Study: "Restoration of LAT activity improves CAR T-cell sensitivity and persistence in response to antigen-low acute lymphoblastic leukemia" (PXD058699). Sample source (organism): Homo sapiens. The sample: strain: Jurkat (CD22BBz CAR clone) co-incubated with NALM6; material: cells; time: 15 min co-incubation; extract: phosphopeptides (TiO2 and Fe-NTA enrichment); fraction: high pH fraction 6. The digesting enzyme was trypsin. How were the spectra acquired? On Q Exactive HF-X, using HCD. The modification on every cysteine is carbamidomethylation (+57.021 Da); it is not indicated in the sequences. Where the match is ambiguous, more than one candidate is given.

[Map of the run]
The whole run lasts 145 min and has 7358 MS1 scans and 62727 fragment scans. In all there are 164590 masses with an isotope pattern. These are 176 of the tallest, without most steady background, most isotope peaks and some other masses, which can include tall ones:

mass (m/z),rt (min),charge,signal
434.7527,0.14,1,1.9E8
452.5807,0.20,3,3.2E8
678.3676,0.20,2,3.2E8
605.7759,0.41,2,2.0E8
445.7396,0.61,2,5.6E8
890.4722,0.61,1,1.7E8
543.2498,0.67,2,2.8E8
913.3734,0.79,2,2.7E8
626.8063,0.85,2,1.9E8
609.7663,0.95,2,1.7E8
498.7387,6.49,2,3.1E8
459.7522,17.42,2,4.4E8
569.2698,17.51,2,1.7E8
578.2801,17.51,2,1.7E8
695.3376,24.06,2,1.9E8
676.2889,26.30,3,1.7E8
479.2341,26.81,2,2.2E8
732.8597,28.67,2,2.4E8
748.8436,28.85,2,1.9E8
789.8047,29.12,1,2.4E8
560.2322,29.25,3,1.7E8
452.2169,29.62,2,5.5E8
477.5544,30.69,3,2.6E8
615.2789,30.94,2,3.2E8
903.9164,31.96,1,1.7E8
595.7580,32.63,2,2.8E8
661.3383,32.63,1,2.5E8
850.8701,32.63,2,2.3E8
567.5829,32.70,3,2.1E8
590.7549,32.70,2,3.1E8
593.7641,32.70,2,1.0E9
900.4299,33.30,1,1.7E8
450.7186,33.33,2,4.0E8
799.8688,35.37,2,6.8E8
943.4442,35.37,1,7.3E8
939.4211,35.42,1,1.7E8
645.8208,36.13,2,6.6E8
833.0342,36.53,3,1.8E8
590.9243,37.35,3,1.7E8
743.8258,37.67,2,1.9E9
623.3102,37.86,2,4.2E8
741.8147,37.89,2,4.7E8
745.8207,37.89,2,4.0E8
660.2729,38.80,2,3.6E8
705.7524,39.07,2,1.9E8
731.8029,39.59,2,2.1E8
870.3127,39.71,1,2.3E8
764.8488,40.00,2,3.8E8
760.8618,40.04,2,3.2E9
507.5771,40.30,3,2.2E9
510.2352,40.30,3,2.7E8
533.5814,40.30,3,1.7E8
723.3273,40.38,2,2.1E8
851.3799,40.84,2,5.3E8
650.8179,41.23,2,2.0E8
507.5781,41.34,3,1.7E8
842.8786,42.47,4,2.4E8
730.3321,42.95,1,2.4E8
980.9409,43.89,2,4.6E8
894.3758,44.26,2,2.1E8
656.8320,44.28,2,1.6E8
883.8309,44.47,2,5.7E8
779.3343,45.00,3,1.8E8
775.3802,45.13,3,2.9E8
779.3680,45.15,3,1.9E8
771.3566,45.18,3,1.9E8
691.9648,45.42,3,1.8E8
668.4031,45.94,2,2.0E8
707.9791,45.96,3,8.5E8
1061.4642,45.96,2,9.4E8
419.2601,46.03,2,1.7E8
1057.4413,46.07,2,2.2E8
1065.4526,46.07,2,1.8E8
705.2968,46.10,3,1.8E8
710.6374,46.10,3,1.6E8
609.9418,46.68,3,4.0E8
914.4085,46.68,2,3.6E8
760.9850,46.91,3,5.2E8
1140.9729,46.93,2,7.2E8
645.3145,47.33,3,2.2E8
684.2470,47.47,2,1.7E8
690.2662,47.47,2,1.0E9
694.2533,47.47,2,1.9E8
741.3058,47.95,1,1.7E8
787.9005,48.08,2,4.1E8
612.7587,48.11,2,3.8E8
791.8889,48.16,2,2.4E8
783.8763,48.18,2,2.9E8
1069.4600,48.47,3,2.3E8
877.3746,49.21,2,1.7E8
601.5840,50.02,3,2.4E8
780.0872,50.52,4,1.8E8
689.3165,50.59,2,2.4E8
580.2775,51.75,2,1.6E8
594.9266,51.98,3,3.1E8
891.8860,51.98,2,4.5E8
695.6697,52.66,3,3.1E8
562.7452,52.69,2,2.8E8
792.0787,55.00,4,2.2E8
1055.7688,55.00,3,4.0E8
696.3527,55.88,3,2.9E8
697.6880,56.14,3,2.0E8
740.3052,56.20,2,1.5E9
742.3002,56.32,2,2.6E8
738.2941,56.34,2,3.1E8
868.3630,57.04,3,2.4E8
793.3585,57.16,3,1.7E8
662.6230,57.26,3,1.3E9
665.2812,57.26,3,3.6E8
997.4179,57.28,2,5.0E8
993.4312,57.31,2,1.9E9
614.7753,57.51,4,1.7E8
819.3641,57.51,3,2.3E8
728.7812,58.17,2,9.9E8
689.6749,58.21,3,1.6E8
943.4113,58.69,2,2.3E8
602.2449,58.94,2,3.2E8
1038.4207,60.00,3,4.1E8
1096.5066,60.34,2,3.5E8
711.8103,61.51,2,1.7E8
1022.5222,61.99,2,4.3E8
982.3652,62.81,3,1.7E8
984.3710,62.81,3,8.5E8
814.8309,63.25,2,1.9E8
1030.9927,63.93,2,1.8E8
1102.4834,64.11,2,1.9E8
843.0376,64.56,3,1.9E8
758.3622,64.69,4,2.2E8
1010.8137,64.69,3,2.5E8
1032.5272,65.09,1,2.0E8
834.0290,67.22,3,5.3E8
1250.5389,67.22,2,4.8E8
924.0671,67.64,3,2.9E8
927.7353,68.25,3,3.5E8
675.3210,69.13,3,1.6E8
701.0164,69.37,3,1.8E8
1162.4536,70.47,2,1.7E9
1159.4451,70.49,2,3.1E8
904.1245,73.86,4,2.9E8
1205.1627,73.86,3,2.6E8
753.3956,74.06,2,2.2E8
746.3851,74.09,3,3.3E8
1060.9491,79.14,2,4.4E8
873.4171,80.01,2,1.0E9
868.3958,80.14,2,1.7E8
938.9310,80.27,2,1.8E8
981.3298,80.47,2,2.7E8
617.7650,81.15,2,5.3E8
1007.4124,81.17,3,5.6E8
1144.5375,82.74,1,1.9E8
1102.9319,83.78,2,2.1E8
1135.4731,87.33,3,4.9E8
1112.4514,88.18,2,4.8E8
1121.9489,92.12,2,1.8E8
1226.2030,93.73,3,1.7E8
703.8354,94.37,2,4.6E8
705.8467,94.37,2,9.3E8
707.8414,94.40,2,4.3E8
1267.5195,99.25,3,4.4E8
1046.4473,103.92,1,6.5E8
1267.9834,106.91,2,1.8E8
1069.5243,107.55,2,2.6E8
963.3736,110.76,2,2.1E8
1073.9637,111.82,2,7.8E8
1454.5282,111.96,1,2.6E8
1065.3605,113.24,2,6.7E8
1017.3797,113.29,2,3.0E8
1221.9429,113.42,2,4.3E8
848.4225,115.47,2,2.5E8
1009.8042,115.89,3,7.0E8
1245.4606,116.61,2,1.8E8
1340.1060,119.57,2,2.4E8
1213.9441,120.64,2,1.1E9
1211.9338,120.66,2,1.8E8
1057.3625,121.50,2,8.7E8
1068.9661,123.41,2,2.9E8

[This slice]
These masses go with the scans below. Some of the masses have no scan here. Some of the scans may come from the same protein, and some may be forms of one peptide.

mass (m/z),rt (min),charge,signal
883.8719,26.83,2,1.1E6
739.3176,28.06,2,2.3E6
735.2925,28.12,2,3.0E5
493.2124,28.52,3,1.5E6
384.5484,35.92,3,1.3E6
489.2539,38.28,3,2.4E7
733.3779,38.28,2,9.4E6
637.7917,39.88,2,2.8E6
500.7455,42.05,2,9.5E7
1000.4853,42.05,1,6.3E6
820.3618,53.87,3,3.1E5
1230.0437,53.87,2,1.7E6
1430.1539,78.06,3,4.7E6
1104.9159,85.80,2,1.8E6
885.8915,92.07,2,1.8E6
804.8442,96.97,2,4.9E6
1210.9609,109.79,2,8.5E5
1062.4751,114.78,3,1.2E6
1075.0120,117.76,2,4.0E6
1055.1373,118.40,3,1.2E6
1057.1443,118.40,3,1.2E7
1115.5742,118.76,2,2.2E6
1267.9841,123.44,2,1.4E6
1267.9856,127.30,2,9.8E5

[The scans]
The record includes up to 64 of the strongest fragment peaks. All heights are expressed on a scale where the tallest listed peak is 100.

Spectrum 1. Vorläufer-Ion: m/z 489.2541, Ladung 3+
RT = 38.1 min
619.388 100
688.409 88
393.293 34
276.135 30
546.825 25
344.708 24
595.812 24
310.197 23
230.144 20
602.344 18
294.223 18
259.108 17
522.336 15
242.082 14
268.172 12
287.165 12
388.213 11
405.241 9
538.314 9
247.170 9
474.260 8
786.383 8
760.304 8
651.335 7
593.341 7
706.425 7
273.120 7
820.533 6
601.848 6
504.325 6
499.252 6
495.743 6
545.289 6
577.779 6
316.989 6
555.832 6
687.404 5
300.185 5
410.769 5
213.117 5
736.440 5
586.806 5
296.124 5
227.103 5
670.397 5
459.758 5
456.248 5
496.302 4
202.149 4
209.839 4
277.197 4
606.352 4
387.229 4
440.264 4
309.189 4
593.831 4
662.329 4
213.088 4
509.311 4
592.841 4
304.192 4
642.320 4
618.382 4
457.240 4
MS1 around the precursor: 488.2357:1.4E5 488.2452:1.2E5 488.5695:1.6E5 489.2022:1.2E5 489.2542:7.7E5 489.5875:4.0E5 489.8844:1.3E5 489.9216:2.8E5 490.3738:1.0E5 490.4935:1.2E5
Annotated peaks: 294.223 y2; 393.293 y3; 522.336 y4; 619.388 y5; 310.197 y5 2+; 786.383 y6; 459.758 y7 2+; 545.289 y9 2+; 595.812 y10 2+; 276.135 b2; 277.197 y2-NH3; 504.325 y4-H2O; 688.409 y6-H3PO4; 344.708 y6-H3PO4 2+; 820.533 y7-H3PO4; 410.769 y7-H3PO4 2+; 496.302 y9-H3PO4 2+; 546.825 y10-H3PO4 2+; 586.806 y10-H2O 2+; 651.335 y11-NH3 2+; 259.108 b2-NH3; 227.103 int PE; 247.170 int NK(+4.03); 273.120 int TGN; 304.192 int GNK(+4.03); 405.241 int TGNK(+4.03)
Peptide: FQTGNK(+4.03)S(+79.97)PEVLR(+6.02) 0.99
Protein: Chloride channel CLIC-like protein 1 (CLCC1, Q96S66)

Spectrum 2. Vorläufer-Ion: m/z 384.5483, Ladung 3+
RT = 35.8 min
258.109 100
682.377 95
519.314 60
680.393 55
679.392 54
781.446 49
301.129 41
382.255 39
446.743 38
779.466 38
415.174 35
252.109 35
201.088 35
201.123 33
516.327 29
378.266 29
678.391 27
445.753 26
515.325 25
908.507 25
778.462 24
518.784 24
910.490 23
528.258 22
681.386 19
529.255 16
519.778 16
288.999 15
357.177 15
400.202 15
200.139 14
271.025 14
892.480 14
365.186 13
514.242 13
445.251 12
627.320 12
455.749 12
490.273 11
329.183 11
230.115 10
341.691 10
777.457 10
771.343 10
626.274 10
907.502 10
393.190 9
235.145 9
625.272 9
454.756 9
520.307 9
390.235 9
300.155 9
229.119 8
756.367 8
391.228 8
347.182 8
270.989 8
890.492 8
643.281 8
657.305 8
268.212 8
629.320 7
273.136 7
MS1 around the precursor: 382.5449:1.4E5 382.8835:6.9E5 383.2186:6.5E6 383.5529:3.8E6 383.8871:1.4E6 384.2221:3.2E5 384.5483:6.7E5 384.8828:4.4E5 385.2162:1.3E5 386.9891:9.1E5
Annotated peaks: no assignments
Peptide: no peptide assigned

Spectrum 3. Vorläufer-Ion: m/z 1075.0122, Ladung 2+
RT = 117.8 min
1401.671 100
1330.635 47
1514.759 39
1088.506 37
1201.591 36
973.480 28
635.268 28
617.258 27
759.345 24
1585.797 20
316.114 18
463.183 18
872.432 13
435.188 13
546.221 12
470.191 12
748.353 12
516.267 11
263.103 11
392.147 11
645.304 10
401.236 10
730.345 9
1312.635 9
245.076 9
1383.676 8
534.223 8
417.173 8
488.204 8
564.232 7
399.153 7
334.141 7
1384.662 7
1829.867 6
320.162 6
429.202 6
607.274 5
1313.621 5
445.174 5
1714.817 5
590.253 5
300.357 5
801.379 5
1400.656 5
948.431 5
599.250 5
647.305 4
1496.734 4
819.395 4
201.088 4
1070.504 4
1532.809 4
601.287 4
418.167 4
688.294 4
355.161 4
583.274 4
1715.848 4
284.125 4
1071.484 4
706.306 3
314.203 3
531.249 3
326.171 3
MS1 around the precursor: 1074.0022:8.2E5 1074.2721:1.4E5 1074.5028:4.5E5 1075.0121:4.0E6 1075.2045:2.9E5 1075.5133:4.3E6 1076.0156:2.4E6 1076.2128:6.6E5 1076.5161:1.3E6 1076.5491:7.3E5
Annotated peaks: 314.203 y2; 401.236 y3; 516.267 y4; 645.304 y5; 759.345 y6; 872.432 y7; 973.480 y8; 1088.506 y9; 1201.591 y10; 1330.635 y11; 1401.671 y12; 1514.759 y13; 1585.797 y14; 1714.817 y15; 1829.867 y16; 320.162 b3; 435.188 b4; 564.232 b5; 635.268 b6; 748.353 b7; 819.395 b8; 948.431 b9; 1070.504 y9-H2O; 1071.484 y9-NH3; 1312.635 y11-H2O; 1313.621 y11-NH3; 1383.676 y12-H2O; 1384.662 y12-NH3; 1496.734 y13-H2O; 417.173 b4-H2O; 546.221 b5-H2O; 617.258 b6-H2O; 730.345 b7-H2O; 801.379 b8-H2O; 607.274 a6; 201.088 int EA; 245.076 int DE; 263.103 int FD; 316.114 int DEA; 334.141 int AFD; 392.147 int FDE; 429.202 int DEAI; 463.183 int AFDE
Peptide: TAFDEAIAELDTLNEDSYK(+4.03) 0.99
Protein: 14-3-3 protein theta (YWHAQ, P27348)

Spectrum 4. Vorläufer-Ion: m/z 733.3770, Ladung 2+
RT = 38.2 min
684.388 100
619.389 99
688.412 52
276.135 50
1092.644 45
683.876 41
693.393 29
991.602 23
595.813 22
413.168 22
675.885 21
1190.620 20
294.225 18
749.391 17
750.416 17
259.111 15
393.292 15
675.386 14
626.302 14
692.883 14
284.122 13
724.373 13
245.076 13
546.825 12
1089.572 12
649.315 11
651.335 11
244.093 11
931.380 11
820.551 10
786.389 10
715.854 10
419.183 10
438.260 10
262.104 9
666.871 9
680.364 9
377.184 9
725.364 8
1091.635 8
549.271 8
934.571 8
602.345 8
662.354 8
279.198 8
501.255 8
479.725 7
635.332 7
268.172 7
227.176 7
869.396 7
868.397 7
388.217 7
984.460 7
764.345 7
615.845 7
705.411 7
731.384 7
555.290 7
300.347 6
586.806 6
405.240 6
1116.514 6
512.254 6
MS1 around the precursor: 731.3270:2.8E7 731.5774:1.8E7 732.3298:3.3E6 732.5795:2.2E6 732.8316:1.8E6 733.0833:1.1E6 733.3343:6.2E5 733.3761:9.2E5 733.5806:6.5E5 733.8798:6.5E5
Same neutral mass as scan 1, in a different charge state and at about the same time. Shared peaks include scan 1's b2, y2, y3, y5, y6 and y10 2+.
Annotated peaks: 294.225 y2; 393.292 y3; 619.389 y5; 786.389 y6; 1089.572 y9; 1190.620 y10; 595.813 y10 2+; 276.135 b2; 377.184 b3; 680.364 b6; 688.412 y6-H3PO4; 934.571 y8-H3PO4; 991.602 y9-H3PO4; 1092.644 y10-H3PO4; 546.825 y10-H3PO4 2+; 586.806 y10-H2O 2+; 651.335 y11-NH3 2+; 259.111 b2-NH3; 662.354 b6-H2O; 749.391 b7-H3PO4; 684.388 p-H3PO4 2+; 724.373 p-H2O 2+; 405.240 int TGNK(+4.03)
Peptide: FQTGNK(+4.03)S(+79.97)PEVLR(+6.02) 0.99
Protein: Chloride channel CLIC-like protein 1 (CLCC1, Q96S66)

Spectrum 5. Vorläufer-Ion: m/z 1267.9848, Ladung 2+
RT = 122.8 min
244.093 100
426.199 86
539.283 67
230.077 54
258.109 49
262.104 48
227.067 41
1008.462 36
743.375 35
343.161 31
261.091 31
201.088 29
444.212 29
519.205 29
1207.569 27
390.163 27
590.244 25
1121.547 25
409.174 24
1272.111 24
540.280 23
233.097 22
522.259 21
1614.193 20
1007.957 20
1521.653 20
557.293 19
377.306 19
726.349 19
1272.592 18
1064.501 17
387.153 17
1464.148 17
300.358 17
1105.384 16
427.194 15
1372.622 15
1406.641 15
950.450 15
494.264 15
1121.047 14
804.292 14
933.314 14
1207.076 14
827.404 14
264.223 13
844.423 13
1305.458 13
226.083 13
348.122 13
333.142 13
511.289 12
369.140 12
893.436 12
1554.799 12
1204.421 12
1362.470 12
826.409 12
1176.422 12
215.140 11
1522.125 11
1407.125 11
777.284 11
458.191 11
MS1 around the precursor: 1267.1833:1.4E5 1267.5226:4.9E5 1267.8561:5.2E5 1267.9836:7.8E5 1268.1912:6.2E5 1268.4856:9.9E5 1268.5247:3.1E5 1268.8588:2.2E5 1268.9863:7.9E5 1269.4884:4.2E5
Annotated peaks: 262.104 y2; 333.142 y3; 390.163 y4; 519.205 y5; 590.244 y6; 230.077 b2; 343.161 b3; 444.212 b4; 557.293 b5; 743.375 b6; 844.423 b7; 244.093 y2-H2O; 1176.422 y11-H2O; 1305.458 y13-NH3; 426.199 b4-H2O; 539.283 b5-H2O; 726.349 b6-NH3; 826.409 b7-H2O; 827.404 b7-NH3; 1372.622 b13-H3PO4; 201.088 int AE; 215.140 int LT; 258.109 int AGE; 387.153 int AGEE
Peptide: DNLTLWTSDS(+79.97)AGEECDAAEGAEN 0.80; or DNLTLWTS(+79.97)DSAGEECDAAEGAEN 0.15
The doubt is over which residue is modified.
Protein: 14-3-3 protein theta (YWHAQ, P27348)

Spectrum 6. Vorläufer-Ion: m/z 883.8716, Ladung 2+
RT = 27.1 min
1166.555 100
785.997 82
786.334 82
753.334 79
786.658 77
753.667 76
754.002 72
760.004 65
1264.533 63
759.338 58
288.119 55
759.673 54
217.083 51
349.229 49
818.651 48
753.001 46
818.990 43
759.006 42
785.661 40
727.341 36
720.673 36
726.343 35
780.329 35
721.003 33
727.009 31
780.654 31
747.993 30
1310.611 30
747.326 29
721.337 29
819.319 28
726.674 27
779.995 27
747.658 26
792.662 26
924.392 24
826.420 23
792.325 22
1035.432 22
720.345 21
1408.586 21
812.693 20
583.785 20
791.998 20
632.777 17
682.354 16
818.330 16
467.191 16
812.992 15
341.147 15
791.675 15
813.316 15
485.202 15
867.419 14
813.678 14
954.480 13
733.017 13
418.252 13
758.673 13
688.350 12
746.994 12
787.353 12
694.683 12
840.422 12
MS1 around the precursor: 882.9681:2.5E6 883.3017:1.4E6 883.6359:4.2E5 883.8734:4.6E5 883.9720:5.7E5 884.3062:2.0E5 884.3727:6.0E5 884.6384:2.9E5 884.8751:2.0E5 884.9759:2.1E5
Annotated peaks: 349.229 y3; 924.392 y8; 1264.533 y11; 1408.586 y13; 217.083 b2; 288.119 b3; 418.252 y4-H3PO4; 826.420 y8-H3PO4; 954.480 y9-H3PO4; 1035.432 y9-NH3; 1166.555 y11-H3PO4; 583.785 y11-H3PO4 2+; 1310.611 y13-H3PO4; 341.147 b4-H2O; 485.202 b6-H2O
Peptide: SEAAGSPDQGSTYS(+79.97)PAR(+6.02) 0.98
Protein: Chloride channel CLIC-like protein 1 (CLCC1, Q96S66)

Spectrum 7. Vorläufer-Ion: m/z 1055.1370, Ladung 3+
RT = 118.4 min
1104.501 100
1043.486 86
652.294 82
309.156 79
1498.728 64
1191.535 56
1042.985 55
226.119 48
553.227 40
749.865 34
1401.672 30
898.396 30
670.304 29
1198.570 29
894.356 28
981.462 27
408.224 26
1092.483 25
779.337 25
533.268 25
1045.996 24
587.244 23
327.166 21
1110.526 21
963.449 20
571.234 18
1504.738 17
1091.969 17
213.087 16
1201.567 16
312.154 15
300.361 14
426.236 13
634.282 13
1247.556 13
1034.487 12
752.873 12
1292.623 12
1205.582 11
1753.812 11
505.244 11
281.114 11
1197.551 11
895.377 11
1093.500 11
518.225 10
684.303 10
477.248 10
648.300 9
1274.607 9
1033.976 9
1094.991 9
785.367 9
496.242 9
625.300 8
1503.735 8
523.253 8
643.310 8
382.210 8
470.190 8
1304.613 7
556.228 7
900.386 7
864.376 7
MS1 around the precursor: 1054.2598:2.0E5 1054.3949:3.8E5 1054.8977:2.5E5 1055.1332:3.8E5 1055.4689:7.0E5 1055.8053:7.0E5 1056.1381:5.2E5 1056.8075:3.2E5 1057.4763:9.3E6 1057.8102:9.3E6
Annotated peaks: 533.268 y4; 648.300 y5; 779.337 y6; 894.356 y7; 1104.501 y9; 1191.535 y10; 1304.613 y11; 1401.672 y12; 1498.728 y13; 749.865 y13 2+; 1091.969 y19 2+; 1247.556 y22 2+; 470.190 b4; 571.234 b5; 670.304 b6; 981.462 b9; 1753.812 y16-H3PO4; 1042.985 y19-H3PO4 2+; 1198.570 y22-H3PO4 2+; 553.227 b5-H2O; 652.294 b6-H2O; 864.376 b8-H2O; 963.449 b9-H2O; 213.087 int PD; 226.119 int PQ; 309.156 int PQT-H2O; 312.154 int VPD; 327.166 int PQT; 426.236 int PQTV; 496.242 int PDVPS; 518.225 int PSFGE; 643.310 int PDVPSF; 1043.486 y19-H3PO4 2+ isotope
Peptide: DEPQTVPDVPSFGES(+79.97)PPLSPIDMDTQER 0.85; or DEPQTVPDVPS(+79.97)FGESPPLSPIDMDTQER 0.10
The doubt is over which residue is modified.
Protein: Transcription factor JunD (JUND, P17535)

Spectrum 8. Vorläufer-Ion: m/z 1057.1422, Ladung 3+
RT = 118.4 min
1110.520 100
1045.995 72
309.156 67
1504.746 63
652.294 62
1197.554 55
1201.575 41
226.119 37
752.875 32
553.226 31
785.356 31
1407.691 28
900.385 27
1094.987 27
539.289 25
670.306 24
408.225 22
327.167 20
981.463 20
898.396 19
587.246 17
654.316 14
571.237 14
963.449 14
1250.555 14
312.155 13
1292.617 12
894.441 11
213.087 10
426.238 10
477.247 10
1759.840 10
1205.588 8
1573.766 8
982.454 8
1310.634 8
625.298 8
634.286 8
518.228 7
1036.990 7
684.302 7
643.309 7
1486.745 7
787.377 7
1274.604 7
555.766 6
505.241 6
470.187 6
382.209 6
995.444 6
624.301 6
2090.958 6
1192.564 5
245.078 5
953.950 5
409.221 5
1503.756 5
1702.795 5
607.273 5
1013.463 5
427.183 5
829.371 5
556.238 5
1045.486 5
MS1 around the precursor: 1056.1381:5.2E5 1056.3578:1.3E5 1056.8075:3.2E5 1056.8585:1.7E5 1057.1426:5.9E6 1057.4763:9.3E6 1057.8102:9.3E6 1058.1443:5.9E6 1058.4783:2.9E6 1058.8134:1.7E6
Against scan 7, this peptide measures about 6.02 Da heavier. Recurring here: that scan's b4, b5, b6 and b9. Moved by the same mass: scan 7's y4 to 539.289, y5 to 654.316, y6 to 785.356, y7 to 900.385, y9 to 1110.520.
Annotated peaks: 539.289 y4; 654.316 y5; 785.356 y6; 900.385 y7; 1013.463 y8; 1110.520 y9; 555.766 y9 2+; 1197.554 y10; 1310.634 y11; 1407.691 y12; 1504.746 y13; 752.875 y13 2+; 1094.987 y19 2+; 1250.555 y22 2+; 245.078 b2; 470.187 b4; 571.237 b5; 670.306 b6; 981.463 b9; 1292.617 y11-H2O; 1486.745 y13-H2O; 1573.766 y14-H3PO4; 1702.795 y15-H3PO4; 1759.840 y16-H3PO4; 953.950 y17-H3PO4 2+; 1045.995 y19-H3PO4 2+; 1201.575 y22-H3PO4 2+; 553.226 b5-H2O; 652.294 b6-H2O; 963.449 b9-H2O; 213.087 int PD; 226.119 int PQ; 309.156 int PQT-H2O; 312.155 int VPD; 327.167 int PQT; 426.238 int PQTV; 518.228 int PSFGE; 643.309 int PDVPSF
Peptide: DEPQTVPDVPSFGES(+79.97)PPLSPIDMDTQER(+6.02) 0.98
Protein: Transcription factor JunD (JUND, P17535)

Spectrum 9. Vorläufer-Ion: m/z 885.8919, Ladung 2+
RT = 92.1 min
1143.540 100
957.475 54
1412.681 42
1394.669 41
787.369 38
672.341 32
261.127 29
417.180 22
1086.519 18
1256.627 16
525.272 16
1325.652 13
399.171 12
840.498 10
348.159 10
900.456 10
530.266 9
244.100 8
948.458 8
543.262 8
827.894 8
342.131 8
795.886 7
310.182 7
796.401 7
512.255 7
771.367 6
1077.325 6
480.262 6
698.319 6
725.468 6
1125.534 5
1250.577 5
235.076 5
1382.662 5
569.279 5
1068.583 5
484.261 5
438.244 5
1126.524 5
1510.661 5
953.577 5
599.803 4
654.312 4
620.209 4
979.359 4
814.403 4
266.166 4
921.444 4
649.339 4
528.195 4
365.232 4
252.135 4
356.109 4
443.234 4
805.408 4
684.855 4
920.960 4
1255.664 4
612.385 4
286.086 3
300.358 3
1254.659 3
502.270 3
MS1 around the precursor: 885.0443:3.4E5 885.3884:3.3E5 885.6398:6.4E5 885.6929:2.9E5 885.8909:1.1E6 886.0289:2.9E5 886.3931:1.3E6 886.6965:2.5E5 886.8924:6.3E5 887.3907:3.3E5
Annotated peaks: 310.182 y2; 438.244 y3; 525.272 y4; 672.341 y5; 787.369 y6; 900.456 y7; 957.475 y8; 1086.519 y9; 1143.540 y10; 1256.627 y11; 1510.661 y13; 261.127 b2; 348.159 b3; 1125.534 y10-H2O; 1325.652 y12-H3PO4; 1412.681 y13-H3PO4; 417.180 b4-H3PO4; 530.266 b5-H3PO4; 235.076 int M(+15.99)S
Peptide: IM(+15.99)SS(+79.97)IGEGIDFSQER(+6.02) 0.98
Protein: Ankyrin repeat and SAM domain-containing protein 1A (ANKS1A, Q92625)

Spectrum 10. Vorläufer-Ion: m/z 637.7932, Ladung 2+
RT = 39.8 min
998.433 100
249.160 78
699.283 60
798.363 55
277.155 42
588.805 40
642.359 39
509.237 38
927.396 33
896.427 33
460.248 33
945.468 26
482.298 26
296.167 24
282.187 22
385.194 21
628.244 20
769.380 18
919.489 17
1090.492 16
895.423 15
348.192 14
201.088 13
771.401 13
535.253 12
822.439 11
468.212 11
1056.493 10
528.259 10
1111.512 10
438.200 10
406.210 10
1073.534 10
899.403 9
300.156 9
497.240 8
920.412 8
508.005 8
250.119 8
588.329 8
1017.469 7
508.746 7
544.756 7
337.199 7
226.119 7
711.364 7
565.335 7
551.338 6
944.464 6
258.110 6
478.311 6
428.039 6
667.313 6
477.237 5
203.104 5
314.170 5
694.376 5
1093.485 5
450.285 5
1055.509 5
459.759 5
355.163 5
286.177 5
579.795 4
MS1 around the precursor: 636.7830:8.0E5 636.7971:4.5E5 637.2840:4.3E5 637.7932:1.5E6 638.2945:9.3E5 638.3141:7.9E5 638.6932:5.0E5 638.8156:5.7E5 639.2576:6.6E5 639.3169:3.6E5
Annotated peaks: 296.167 y2; 468.212 y4; 628.244 y5; 699.283 y6; 927.396 y8; 998.433 y9; 1111.512 y10; 277.155 b2; 348.192 b3; 477.237 b4; 249.160 a2; 201.088 int AE; 300.156 int AEV; 314.170 int LAE
Peptide: YLAEVACGDDR(+6.02) 0.99
Protein: 14-3-3 protein theta (YWHAQ, P27348)

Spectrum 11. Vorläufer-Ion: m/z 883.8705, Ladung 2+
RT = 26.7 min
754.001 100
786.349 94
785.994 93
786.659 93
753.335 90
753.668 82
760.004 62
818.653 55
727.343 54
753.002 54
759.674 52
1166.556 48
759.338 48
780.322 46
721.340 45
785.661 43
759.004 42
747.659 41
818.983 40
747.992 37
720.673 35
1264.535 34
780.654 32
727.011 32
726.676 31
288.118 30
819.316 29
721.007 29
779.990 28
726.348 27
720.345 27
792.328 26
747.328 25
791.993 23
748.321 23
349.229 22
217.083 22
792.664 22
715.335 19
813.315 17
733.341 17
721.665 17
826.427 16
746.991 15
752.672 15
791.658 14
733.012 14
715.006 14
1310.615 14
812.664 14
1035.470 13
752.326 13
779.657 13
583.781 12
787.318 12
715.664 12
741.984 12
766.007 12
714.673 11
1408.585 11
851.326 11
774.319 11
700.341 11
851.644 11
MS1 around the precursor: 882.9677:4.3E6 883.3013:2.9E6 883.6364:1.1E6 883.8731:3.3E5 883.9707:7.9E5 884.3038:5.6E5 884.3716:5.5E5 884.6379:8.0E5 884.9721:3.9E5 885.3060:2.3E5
Same precursor as scan 6 and at about the same time. The peaks in common include scan 6's b2, b3, y3, y11 and y13.
Annotated peaks: 349.229 y3; 1264.535 y11; 1408.585 y13; 217.083 b2; 288.118 b3; 826.427 y8-H3PO4; 1166.556 y11-H3PO4; 583.781 y11-H3PO4 2+; 1310.615 y13-H3PO4
Peptide: SEAAGSPDQGSTYS(+79.97)PAR(+6.02) 0.65; or SEAAGSPDQGS(+79.97)TYSPAR(+6.02) 0.10; or SEAAGSPDQGST(+79.97)YSPAR(+6.02) 0.05
The doubt is over which residue is modified.
Protein: Chloride channel CLIC-like protein 1 (CLCC1, Q96S66)

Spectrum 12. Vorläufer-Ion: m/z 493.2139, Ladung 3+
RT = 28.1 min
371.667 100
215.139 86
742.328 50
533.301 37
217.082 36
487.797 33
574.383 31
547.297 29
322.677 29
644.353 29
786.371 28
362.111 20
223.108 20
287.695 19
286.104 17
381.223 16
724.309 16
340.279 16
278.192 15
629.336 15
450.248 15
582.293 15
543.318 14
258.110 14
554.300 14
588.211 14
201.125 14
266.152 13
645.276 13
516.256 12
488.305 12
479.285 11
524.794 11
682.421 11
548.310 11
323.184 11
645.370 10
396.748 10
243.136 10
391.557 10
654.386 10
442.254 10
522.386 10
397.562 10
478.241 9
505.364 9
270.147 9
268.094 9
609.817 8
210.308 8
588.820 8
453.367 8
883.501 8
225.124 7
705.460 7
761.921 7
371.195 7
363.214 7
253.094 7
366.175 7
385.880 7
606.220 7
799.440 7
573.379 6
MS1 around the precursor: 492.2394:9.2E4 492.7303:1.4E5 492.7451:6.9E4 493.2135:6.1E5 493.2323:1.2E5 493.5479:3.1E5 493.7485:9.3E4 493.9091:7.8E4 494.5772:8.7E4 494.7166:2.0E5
Annotated peaks: 340.279 y3; 453.367 y4; 217.082 b2; 522.386 y5-H3PO4; 682.421 y6-H3PO4; 883.501 y8-H3PO4; 442.254 y8-H3PO4 2+; 582.293 y10-H3PO4 2+; 286.104 b3-H3PO4
Peptide: SES(+79.97)LSNCS(+79.97)IGK(+4.03)K(+4.03) 0.65; or SES(+79.97)LS(+79.97)NCSIGK(+4.03)K(+4.03) 0.15; or SESLS(+79.97)NCS(+79.97)IGK(+4.03)K(+4.03) 0.10
The doubt is over which residue is modified.
Protein: Ankyrin repeat and SAM domain-containing protein 1A (ANKS1A, Q92625)

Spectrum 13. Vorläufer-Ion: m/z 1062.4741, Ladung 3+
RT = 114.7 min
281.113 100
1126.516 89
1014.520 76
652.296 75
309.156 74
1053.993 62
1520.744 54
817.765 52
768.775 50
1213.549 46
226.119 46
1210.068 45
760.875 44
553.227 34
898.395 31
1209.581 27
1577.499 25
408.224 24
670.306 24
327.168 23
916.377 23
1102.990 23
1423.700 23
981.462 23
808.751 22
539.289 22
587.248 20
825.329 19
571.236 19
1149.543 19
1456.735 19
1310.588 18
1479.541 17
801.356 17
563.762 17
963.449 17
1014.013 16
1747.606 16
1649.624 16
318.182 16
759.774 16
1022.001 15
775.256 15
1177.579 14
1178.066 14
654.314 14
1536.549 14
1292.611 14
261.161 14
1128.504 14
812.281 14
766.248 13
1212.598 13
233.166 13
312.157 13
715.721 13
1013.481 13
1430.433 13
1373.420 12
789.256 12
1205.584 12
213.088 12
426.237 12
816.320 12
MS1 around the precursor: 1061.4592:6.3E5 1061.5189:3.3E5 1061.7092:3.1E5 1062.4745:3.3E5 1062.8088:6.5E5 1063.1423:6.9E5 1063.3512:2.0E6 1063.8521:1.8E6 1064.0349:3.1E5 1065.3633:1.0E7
Against scan 8, this peptide measures about 16.00 Da heavier. Shared peaks include scan 8's b5, b6, b9, y4 and y5. Shifted by that mass, divided by the ion's charge: that scan's y6 to 801.356, y7 to 916.377, y9 to 1126.516, y9 2+ to 563.762, y10 to 1213.549.
Annotated peaks: 539.289 y4; 654.314 y5; 801.356 y6; 916.377 y7; 1126.516 y9; 563.762 y9 2+; 1213.549 y10; 1423.700 y12; 1520.744 y13; 760.875 y13 2+; 1102.990 y19 2+; 571.236 b5; 670.306 b6; 981.462 b9; 1149.543 y10-CH4SO; 1456.735 y13-CH4SO; 1053.993 y19-H3PO4 2+; 1209.581 y22-H3PO4 2+; 553.227 b5-H2O; 652.296 b6-H2O; 963.449 b9-H2O; 309.156 int PQT-H2O; 312.157 int VPD; 327.168 int PQT; 426.237 int PQTV
Peptide: DEPQTVPDVPSFGES(+79.97)PPLSPIDM(+15.99)DTQER(+6.02) 0.65; or DEPQTVPDVPS(+79.97)FGESPPLSPIDM(+15.99)DTQER(+6.02) 0.25
The doubt is over which residue is modified.
Protein: Transcription factor JunD (JUND, P17535)

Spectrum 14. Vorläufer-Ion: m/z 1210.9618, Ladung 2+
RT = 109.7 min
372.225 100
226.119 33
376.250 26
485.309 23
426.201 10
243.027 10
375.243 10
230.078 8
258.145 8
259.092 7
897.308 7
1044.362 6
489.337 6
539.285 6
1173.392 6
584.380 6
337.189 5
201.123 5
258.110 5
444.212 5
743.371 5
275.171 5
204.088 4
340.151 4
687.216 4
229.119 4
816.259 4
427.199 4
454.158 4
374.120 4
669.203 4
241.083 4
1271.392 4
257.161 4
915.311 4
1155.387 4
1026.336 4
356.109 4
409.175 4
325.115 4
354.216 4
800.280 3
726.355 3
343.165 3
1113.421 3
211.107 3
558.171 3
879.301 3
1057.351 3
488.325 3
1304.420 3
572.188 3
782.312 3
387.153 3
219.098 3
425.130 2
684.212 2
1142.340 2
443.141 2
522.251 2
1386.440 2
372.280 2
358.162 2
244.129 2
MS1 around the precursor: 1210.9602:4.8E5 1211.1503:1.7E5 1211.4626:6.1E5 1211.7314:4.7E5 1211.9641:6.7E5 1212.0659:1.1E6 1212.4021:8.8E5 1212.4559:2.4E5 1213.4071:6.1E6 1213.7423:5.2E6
Annotated peaks: 219.098 y2; 230.078 b2; 343.165 b3; 444.212 b4; 743.371 b6; 258.110 y3-H2O; 387.153 y4-H2O; 426.201 b4-H2O; 539.285 b5-H2O; 726.355 b6-NH3
Peptide: DNLTLWTSDS(+79.97)AGEECDAAEGAE 0.35; or DNLTLWTS(+79.97)DSAGEECDAAEGAE 0.15; or DNLTLWT(+79.97)SDSAGEECDAAEGAE 0.05
The doubt is over which residue is modified.
Protein: 14-3-3 protein theta (YWHAQ, P27348), if the peptide is right

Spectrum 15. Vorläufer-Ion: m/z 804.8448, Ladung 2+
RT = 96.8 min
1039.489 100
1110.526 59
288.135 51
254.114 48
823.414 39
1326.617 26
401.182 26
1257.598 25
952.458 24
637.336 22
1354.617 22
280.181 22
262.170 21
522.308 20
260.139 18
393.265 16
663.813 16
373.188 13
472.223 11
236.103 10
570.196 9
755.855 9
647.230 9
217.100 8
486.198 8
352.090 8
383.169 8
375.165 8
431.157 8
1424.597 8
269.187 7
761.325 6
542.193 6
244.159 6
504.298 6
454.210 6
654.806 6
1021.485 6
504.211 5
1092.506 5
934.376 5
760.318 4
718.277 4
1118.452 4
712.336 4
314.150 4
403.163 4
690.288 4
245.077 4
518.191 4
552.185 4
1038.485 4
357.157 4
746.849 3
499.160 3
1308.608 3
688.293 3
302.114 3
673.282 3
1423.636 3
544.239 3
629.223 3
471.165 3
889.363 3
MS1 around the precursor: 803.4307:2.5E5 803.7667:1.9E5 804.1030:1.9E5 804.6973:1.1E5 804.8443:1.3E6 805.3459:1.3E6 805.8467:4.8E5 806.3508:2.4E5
Annotated peaks: 280.181 y2; 393.265 y3; 522.308 y4; 637.336 y5; 823.414 y6; 952.458 y7; 1039.489 y8; 1110.526 y9; 1257.598 y10; 1424.597 y11; 761.325 y12 2+; 352.090 b3; 499.160 b4; 570.196 b5; 262.170 y2-H2O; 504.298 y4-H2O; 1021.485 y8-H2O; 1092.506 y9-H2O; 1326.617 y11-H3PO4; 663.813 y11-H3PO4 2+; 712.336 y12-H3PO4 2+; 254.114 b3-H3PO4; 401.182 b4-H3PO4; 472.223 b5-H3PO4; 552.185 b5-H2O; 688.293 b7-H3PO4; 1118.452 b10-H3PO4; 471.165 a4; 755.855 p-H3PO4 2+; 245.077 int DE; 302.114 int WD; 403.163 int SEW; 431.157 int EWD; 518.191 int SEWD; 544.239 int WDEI
Peptide: SPS(+79.97)FASEWDEIEK(+4.03) 0.99
Protein: Ankyrin repeat and SAM domain-containing protein 1A (ANKS1A, Q92625)

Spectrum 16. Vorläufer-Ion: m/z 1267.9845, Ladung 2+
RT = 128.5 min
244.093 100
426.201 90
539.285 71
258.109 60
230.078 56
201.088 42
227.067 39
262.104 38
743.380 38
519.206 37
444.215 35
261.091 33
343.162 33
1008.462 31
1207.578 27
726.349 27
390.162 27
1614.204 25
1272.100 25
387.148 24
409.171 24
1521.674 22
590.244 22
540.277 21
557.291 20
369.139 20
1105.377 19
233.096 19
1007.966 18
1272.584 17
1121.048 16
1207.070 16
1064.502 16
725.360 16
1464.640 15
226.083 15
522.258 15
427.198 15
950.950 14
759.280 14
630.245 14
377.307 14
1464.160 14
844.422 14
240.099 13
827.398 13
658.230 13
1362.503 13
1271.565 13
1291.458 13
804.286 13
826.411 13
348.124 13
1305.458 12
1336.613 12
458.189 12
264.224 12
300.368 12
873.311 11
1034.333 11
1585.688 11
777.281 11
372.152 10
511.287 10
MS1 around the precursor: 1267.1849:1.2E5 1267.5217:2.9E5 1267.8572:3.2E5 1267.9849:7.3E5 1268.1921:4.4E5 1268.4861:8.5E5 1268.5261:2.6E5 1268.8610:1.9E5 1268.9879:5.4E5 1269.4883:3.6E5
Annotated peaks: 262.104 y2; 390.162 y4; 519.206 y5; 590.244 y6; 230.078 b2; 343.162 b3; 444.215 b4; 557.291 b5; 743.380 b6; 844.422 b7; 244.093 y2-H2O; 372.152 y4-H2O; 759.280 y8-NH3; 1305.458 y13-NH3; 426.201 b4-H2O; 539.285 b5-H2O; 725.360 b6-H2O; 726.349 b6-NH3; 826.411 b7-H2O; 827.398 b7-NH3; 201.088 int AE; 240.099 int AGE-H2O; 258.109 int AGE
Peptide: DNLTLWTSDS(+79.97)AGEECDAAEGAEN 0.80; or DNLTLWTS(+79.97)DSAGEECDAAEGAEN 0.10
The doubt is over which residue is modified.
Protein: 14-3-3 protein theta (YWHAQ, P27348)

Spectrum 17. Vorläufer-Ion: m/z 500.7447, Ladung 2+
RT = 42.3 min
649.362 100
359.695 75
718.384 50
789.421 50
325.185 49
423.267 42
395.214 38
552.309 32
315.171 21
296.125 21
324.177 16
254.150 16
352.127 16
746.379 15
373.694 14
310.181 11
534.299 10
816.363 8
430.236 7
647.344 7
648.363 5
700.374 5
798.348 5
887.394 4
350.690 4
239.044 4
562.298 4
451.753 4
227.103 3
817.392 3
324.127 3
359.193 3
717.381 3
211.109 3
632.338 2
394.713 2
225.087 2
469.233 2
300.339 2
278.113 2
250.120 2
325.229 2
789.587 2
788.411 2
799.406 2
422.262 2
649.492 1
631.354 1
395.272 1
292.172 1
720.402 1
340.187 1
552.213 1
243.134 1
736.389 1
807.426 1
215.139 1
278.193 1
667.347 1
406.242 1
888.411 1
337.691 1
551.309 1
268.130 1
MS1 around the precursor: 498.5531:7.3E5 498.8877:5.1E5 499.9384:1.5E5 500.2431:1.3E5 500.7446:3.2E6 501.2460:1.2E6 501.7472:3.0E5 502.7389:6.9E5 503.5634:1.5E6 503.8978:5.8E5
Annotated peaks: 310.181 y2; 423.267 y3; 552.309 y4; 649.362 y5; 325.185 y5 2+; 816.363 y6; 887.394 y7; 352.127 b3; 292.172 y2-H2O; 406.242 y3-NH3; 534.299 y4-H2O; 631.354 y5-H2O; 632.338 y5-NH3; 718.384 y6-H3PO4; 798.348 y6-H2O; 359.695 y6-H3PO4 2+; 789.421 y7-H3PO4; 395.214 y7-H3PO4 2+; 254.150 b3-H3PO4; 451.753 p-H3PO4 2+; 215.139 int EL-CO; 227.103 int PE; 239.044 int AS(+79.97); 243.134 int EL; 340.187 int PEL; 469.233 int PELE
Peptide: LAS(+79.97)PELER(+6.02) 0.99
Protein: Transcription factor JunD (JUND, P17535) (or a close relative)

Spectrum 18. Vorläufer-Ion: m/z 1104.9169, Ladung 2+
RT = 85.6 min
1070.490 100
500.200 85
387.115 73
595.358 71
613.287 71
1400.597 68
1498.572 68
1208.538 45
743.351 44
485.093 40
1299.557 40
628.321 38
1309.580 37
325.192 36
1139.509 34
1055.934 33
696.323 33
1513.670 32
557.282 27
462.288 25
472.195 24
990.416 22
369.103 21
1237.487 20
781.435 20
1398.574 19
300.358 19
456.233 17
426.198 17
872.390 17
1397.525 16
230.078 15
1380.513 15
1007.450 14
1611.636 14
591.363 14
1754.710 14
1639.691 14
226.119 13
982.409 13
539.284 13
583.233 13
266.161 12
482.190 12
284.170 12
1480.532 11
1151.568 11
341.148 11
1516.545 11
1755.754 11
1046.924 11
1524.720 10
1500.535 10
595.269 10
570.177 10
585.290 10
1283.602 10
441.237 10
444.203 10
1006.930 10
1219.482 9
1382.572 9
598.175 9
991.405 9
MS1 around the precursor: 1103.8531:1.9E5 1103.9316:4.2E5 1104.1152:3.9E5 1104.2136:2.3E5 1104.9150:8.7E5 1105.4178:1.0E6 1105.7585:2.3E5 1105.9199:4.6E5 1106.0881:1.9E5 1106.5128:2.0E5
Annotated peaks: 325.192 y3; 456.233 y4; 557.282 y5; 628.321 y6; 743.351 y7; 872.390 y8; 1070.490 y10; 1237.487 y11; 1397.525 y12; 1498.572 y13; 1611.636 y14; 485.093 b4; 598.175 b5; 1139.509 y11-H3PO4; 1219.482 y11-H2O; 1299.557 y12-H3PO4; 1380.513 y12-NH3; 1400.597 y13-H3PO4; 1513.670 y14-H3PO4; 387.115 b4-H3PO4; 500.200 b5-H3PO4; 613.287 b6-H3PO4; 1055.934 p-H3PO4 2+
Peptide: S(+79.97)DSDLLTCS(+79.97)PTEDATMGSR(+6.02) 0.50; or SDS(+79.97)DLLTCS(+79.97)PTEDATMGSR(+6.02) 0.45
The doubt is over which residue is modified.
Protein: Ankyrin repeat and SAM domain-containing protein 1A (ANKS1A, Q92625)

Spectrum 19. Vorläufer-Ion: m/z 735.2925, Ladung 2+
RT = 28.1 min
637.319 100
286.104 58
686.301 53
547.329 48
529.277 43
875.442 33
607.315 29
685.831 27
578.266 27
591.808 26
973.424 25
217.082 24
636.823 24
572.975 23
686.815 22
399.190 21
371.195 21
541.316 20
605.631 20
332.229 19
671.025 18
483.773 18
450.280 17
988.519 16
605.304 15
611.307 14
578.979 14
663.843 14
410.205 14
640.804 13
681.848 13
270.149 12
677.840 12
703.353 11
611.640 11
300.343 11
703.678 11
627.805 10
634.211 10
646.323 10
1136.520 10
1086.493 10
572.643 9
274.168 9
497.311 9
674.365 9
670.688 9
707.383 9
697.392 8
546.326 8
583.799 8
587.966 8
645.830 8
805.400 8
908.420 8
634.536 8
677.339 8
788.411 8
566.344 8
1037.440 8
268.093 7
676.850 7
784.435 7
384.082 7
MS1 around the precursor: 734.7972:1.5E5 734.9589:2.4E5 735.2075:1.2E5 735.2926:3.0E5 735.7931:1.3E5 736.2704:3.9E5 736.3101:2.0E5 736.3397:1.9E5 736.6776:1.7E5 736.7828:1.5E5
Annotated peaks: 332.229 y3; 973.424 y8; 1086.493 y9; 217.082 b2; 384.082 b3; 674.365 y6-H3PO4; 788.411 y7-H3PO4; 875.442 y8-H3PO4; 988.519 y9-H3PO4; 578.266 y10-H3PO4 2+; 286.104 b3-H3PO4; 399.190 b4-H3PO4; 686.301 p-H3PO4 2+
Peptide: SES(+79.97)LSNCS(+79.97)IGKK 0.95
Protein: Ankyrin repeat and SAM domain-containing protein 1A (ANKS1A, Q92625)

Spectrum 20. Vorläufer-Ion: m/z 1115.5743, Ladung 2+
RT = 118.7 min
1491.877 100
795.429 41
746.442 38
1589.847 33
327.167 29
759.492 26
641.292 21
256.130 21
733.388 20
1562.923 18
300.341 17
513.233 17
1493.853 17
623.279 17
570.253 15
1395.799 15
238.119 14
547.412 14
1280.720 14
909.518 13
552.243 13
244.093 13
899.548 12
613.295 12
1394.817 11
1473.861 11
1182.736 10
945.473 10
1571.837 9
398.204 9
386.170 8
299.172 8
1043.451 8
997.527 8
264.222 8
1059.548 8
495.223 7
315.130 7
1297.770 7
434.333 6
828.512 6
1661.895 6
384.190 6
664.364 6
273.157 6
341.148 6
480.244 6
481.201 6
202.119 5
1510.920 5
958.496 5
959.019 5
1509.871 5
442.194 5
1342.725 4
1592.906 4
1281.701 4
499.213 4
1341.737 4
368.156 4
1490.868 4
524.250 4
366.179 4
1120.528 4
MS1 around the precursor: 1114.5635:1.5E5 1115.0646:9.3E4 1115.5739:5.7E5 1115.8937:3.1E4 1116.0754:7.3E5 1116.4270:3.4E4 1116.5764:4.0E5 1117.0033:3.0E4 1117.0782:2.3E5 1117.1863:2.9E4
Annotated peaks: 264.222 y2; 434.333 y4; 547.412 y5; 759.492 y7; 997.527 y9; 1280.720 y12; 1589.847 y15; 795.429 y15 2+; 244.093 b3; 315.130 b4; 499.213 b6; 570.253 b7; 641.292 b8; 1120.528 b13; 828.512 y8-H3PO4; 899.548 y9-H3PO4; 1182.736 y12-H3PO4; 1297.770 y13-H3PO4; 1394.817 y14-H3PO4; 1491.877 y15-H3PO4; 1571.837 y15-H2O; 746.442 y15-H3PO4 2+; 1562.923 y16-H3PO4; 909.518 y19-H3PO4 2+; 481.201 b6-H2O; 552.243 b7-H2O; 623.279 b8-H2O; 613.295 a8; 238.119 int APS-H2O; 256.130 int APS; 327.167 int APSA; 341.148 int DGAP; 480.244 int PPDGL
Peptide: ADGAPSAAPPDGLLAS(+79.97)PDLGLLK(+4.03) 0.99
Protein: Transcription factor JunD (JUND, P17535)

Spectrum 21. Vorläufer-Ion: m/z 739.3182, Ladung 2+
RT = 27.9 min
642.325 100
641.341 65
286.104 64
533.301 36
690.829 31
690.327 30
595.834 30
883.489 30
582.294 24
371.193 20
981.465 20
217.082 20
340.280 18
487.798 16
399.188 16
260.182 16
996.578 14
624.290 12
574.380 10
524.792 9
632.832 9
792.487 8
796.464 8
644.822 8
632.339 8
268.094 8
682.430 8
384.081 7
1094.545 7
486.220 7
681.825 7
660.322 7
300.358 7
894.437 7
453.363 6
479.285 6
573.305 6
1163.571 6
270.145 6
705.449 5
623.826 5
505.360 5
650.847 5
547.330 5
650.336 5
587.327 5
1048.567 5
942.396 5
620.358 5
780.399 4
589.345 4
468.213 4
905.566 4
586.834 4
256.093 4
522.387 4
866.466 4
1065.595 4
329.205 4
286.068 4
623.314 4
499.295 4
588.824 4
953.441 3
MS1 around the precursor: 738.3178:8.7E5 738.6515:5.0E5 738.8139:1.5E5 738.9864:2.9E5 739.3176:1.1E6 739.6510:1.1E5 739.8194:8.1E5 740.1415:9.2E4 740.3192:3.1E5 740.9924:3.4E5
Relative to scan 19, this peptide measures about 8.05 Da heavier. The peaks in common include that scan's b2 and b3. Moved by the same mass: scan 19's y3 to 340.280, y8 to 981.465, y9 to 1094.545.
Annotated peaks: 340.280 y3; 453.363 y4; 620.358 y5; 780.399 y6; 894.437 y7; 981.465 y8; 1094.545 y9; 217.082 b2; 384.081 b3; 522.387 y5-H3PO4; 796.464 y7-H3PO4; 883.489 y8-H3PO4; 996.578 y9-H3PO4; 1163.571 y10-H3PO4; 582.294 y10-H3PO4 2+; 286.104 b3-H3PO4; 399.188 b4-H3PO4; 486.220 b5-H3PO4; 690.327 p-H3PO4 2+; 690.829 p-H3PO4 2+ isotope
Peptide: SES(+79.97)LSNCS(+79.97)IGK(+4.03)K(+4.03) 0.99
Protein: Ankyrin repeat and SAM domain-containing protein 1A (ANKS1A, Q92625)

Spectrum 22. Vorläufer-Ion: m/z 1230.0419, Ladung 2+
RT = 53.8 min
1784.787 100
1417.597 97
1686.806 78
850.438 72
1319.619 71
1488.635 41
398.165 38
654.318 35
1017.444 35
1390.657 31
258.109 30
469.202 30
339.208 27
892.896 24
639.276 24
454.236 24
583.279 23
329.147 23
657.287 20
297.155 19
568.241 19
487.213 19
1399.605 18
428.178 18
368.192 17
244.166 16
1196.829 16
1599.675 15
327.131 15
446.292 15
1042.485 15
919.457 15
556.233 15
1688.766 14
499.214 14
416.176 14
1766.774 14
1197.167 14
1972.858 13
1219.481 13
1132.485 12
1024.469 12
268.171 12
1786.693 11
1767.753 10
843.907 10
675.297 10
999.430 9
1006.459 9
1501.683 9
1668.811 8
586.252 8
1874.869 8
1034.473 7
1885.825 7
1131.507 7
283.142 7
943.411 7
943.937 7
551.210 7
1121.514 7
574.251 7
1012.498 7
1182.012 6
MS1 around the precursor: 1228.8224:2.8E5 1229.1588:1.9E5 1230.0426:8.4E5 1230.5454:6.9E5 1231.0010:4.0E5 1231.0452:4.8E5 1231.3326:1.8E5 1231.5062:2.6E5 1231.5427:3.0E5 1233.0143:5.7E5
Annotated peaks: 268.171 y2; 339.208 y3; 454.236 y4; 583.279 y5; 654.318 y6; 850.438 y8; 1017.444 y9; 1219.481 y11; 1417.597 y13; 1488.635 y14; 1784.787 y17; 892.896 y17 2+; 1885.825 y18; 943.411 y18 2+; 1972.858 y19; 258.109 b3; 329.147 b4; 416.176 b5; 487.213 b6; 574.251 b7; 675.297 b8; 1042.485 b12; 919.457 y9-H3PO4; 999.430 y9-H2O; 1034.473 y10-H3PO4; 1319.619 y13-H3PO4; 1399.605 y13-H2O; 1390.657 y14-H3PO4; 1599.675 y15-NH3; 1686.806 y17-H3PO4; 1766.774 y17-H2O; 1767.753 y17-NH3; 843.907 y17-H3PO4 2+; 1874.869 y19-H3PO4; 398.165 b5-H2O; 469.202 b6-H2O; 556.233 b7-H2O; 657.287 b8-H2O; 1024.469 b12-H2O; 1121.514 b13-H2O; 297.155 int PAQ; 368.192 int PAQA
Peptide: DAAASASTPAQAPTSDS(+79.97)PVAEDASR(+6.02) 0.99
Protein: FAD-linked sulfhydryl oxidase ALR (GFER, P55789)

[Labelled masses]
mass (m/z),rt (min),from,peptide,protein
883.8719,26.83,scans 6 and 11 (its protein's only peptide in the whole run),SEAAGSPDQGSTYS(+79.97)PAR(+6.02),CLCC1 (rests on one peptide)
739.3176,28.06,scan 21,SES(+79.97)LSNCS(+79.97)IGK(+4.03)K(+4.03),ANKS1A
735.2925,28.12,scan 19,SES(+79.97)LSNCS(+79.97)IGKK,ANKS1A
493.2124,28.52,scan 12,SES(+79.97)LSNCS(+79.97)IGK(+4.03)K(+4.03) (site uncertain),ANKS1A
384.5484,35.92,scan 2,unknown,-
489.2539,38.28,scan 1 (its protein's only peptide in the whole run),FQTGNK(+4.03)S(+79.97)PEVLR(+6.02),CLCC1 (rests on one peptide)
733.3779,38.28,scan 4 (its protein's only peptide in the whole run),FQTGNK(+4.03)S(+79.97)PEVLR(+6.02),CLCC1 (rests on one peptide)
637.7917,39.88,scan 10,YLAEVACGDDR(+6.02),YWHAQ
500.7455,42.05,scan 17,LAS(+79.97)PELER(+6.02),JUND (or a close relative)
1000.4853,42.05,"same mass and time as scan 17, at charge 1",LAS(+79.97)PELER(+6.02),JUND (or a close relative)
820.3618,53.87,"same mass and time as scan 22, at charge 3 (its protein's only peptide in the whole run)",DAAASASTPAQAPTSDS(+79.97)PVAEDASR(+6.02),GFER (rests on one peptide)
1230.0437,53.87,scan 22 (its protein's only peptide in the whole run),DAAASASTPAQAPTSDS(+79.97)PVAEDASR(+6.02),GFER (rests on one peptide)
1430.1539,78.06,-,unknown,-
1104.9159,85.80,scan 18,S(+79.97)DSDLLTCS(+79.97)PTEDATMGSR(+6.02) (site uncertain),ANKS1A
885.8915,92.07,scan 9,IM(+15.99)SS(+79.97)IGEGIDFSQER(+6.02),ANKS1A
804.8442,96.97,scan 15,SPS(+79.97)FASEWDEIEK(+4.03),ANKS1A
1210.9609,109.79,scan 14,DNLTLWTSDS(+79.97)AGEECDAAEGAE (only a guess),"YWHAQ, if the peptide is right"
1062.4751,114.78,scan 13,DEPQTVPDVPSFGES(+79.97)PPLSPIDM(+15.99)DTQER(+6.02) (site uncertain),JUND
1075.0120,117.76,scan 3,TAFDEAIAELDTLNEDSYK(+4.03),YWHAQ
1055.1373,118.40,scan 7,DEPQTVPDVPSFGES(+79.97)PPLSPIDMDTQER (site uncertain),JUND
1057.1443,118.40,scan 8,DEPQTVPDVPSFGES(+79.97)PPLSPIDMDTQER(+6.02),JUND
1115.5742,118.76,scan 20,ADGAPSAAPPDGLLAS(+79.97)PDLGLLK(+4.03),JUND
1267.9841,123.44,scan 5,DNLTLWTSDS(+79.97)AGEECDAAEGAEN (site uncertain),YWHAQ
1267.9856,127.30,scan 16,DNLTLWTSDS(+79.97)AGEECDAAEGAEN (site uncertain),YWHAQ

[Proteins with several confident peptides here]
- Scans 1, 4, 6 and 11: 2 peptides of Chloride channel CLIC-like protein 1 (CLCC1, Q96S66). These scans cover residues 432-443 and 519-535 of its 551 residues.
- Scans 3, 5, 10 and 16: 3 peptides of 14-3-3 protein theta (YWHAQ, P27348). These scans cover residues 128-138, 194-212 and 223-245 of its 245 residues. Scan 14 may belong here too.
- Scans 7, 8, 13, 17 and 20: 3 peptides of Transcription factor JunD (JUND, P17535). These scans cover residues 75-105 and 241-268 of its 347 residues. 1 of the peptides could also come from a close relative.
- Scans 9, 12, 15, 18, 19 and 21: 4 peptides of Ankyrin repeat and SAM domain-containing protein 1A (ANKS1A, Q92625). These scans cover residues 626-656 and 661-688 of its 1134 residues.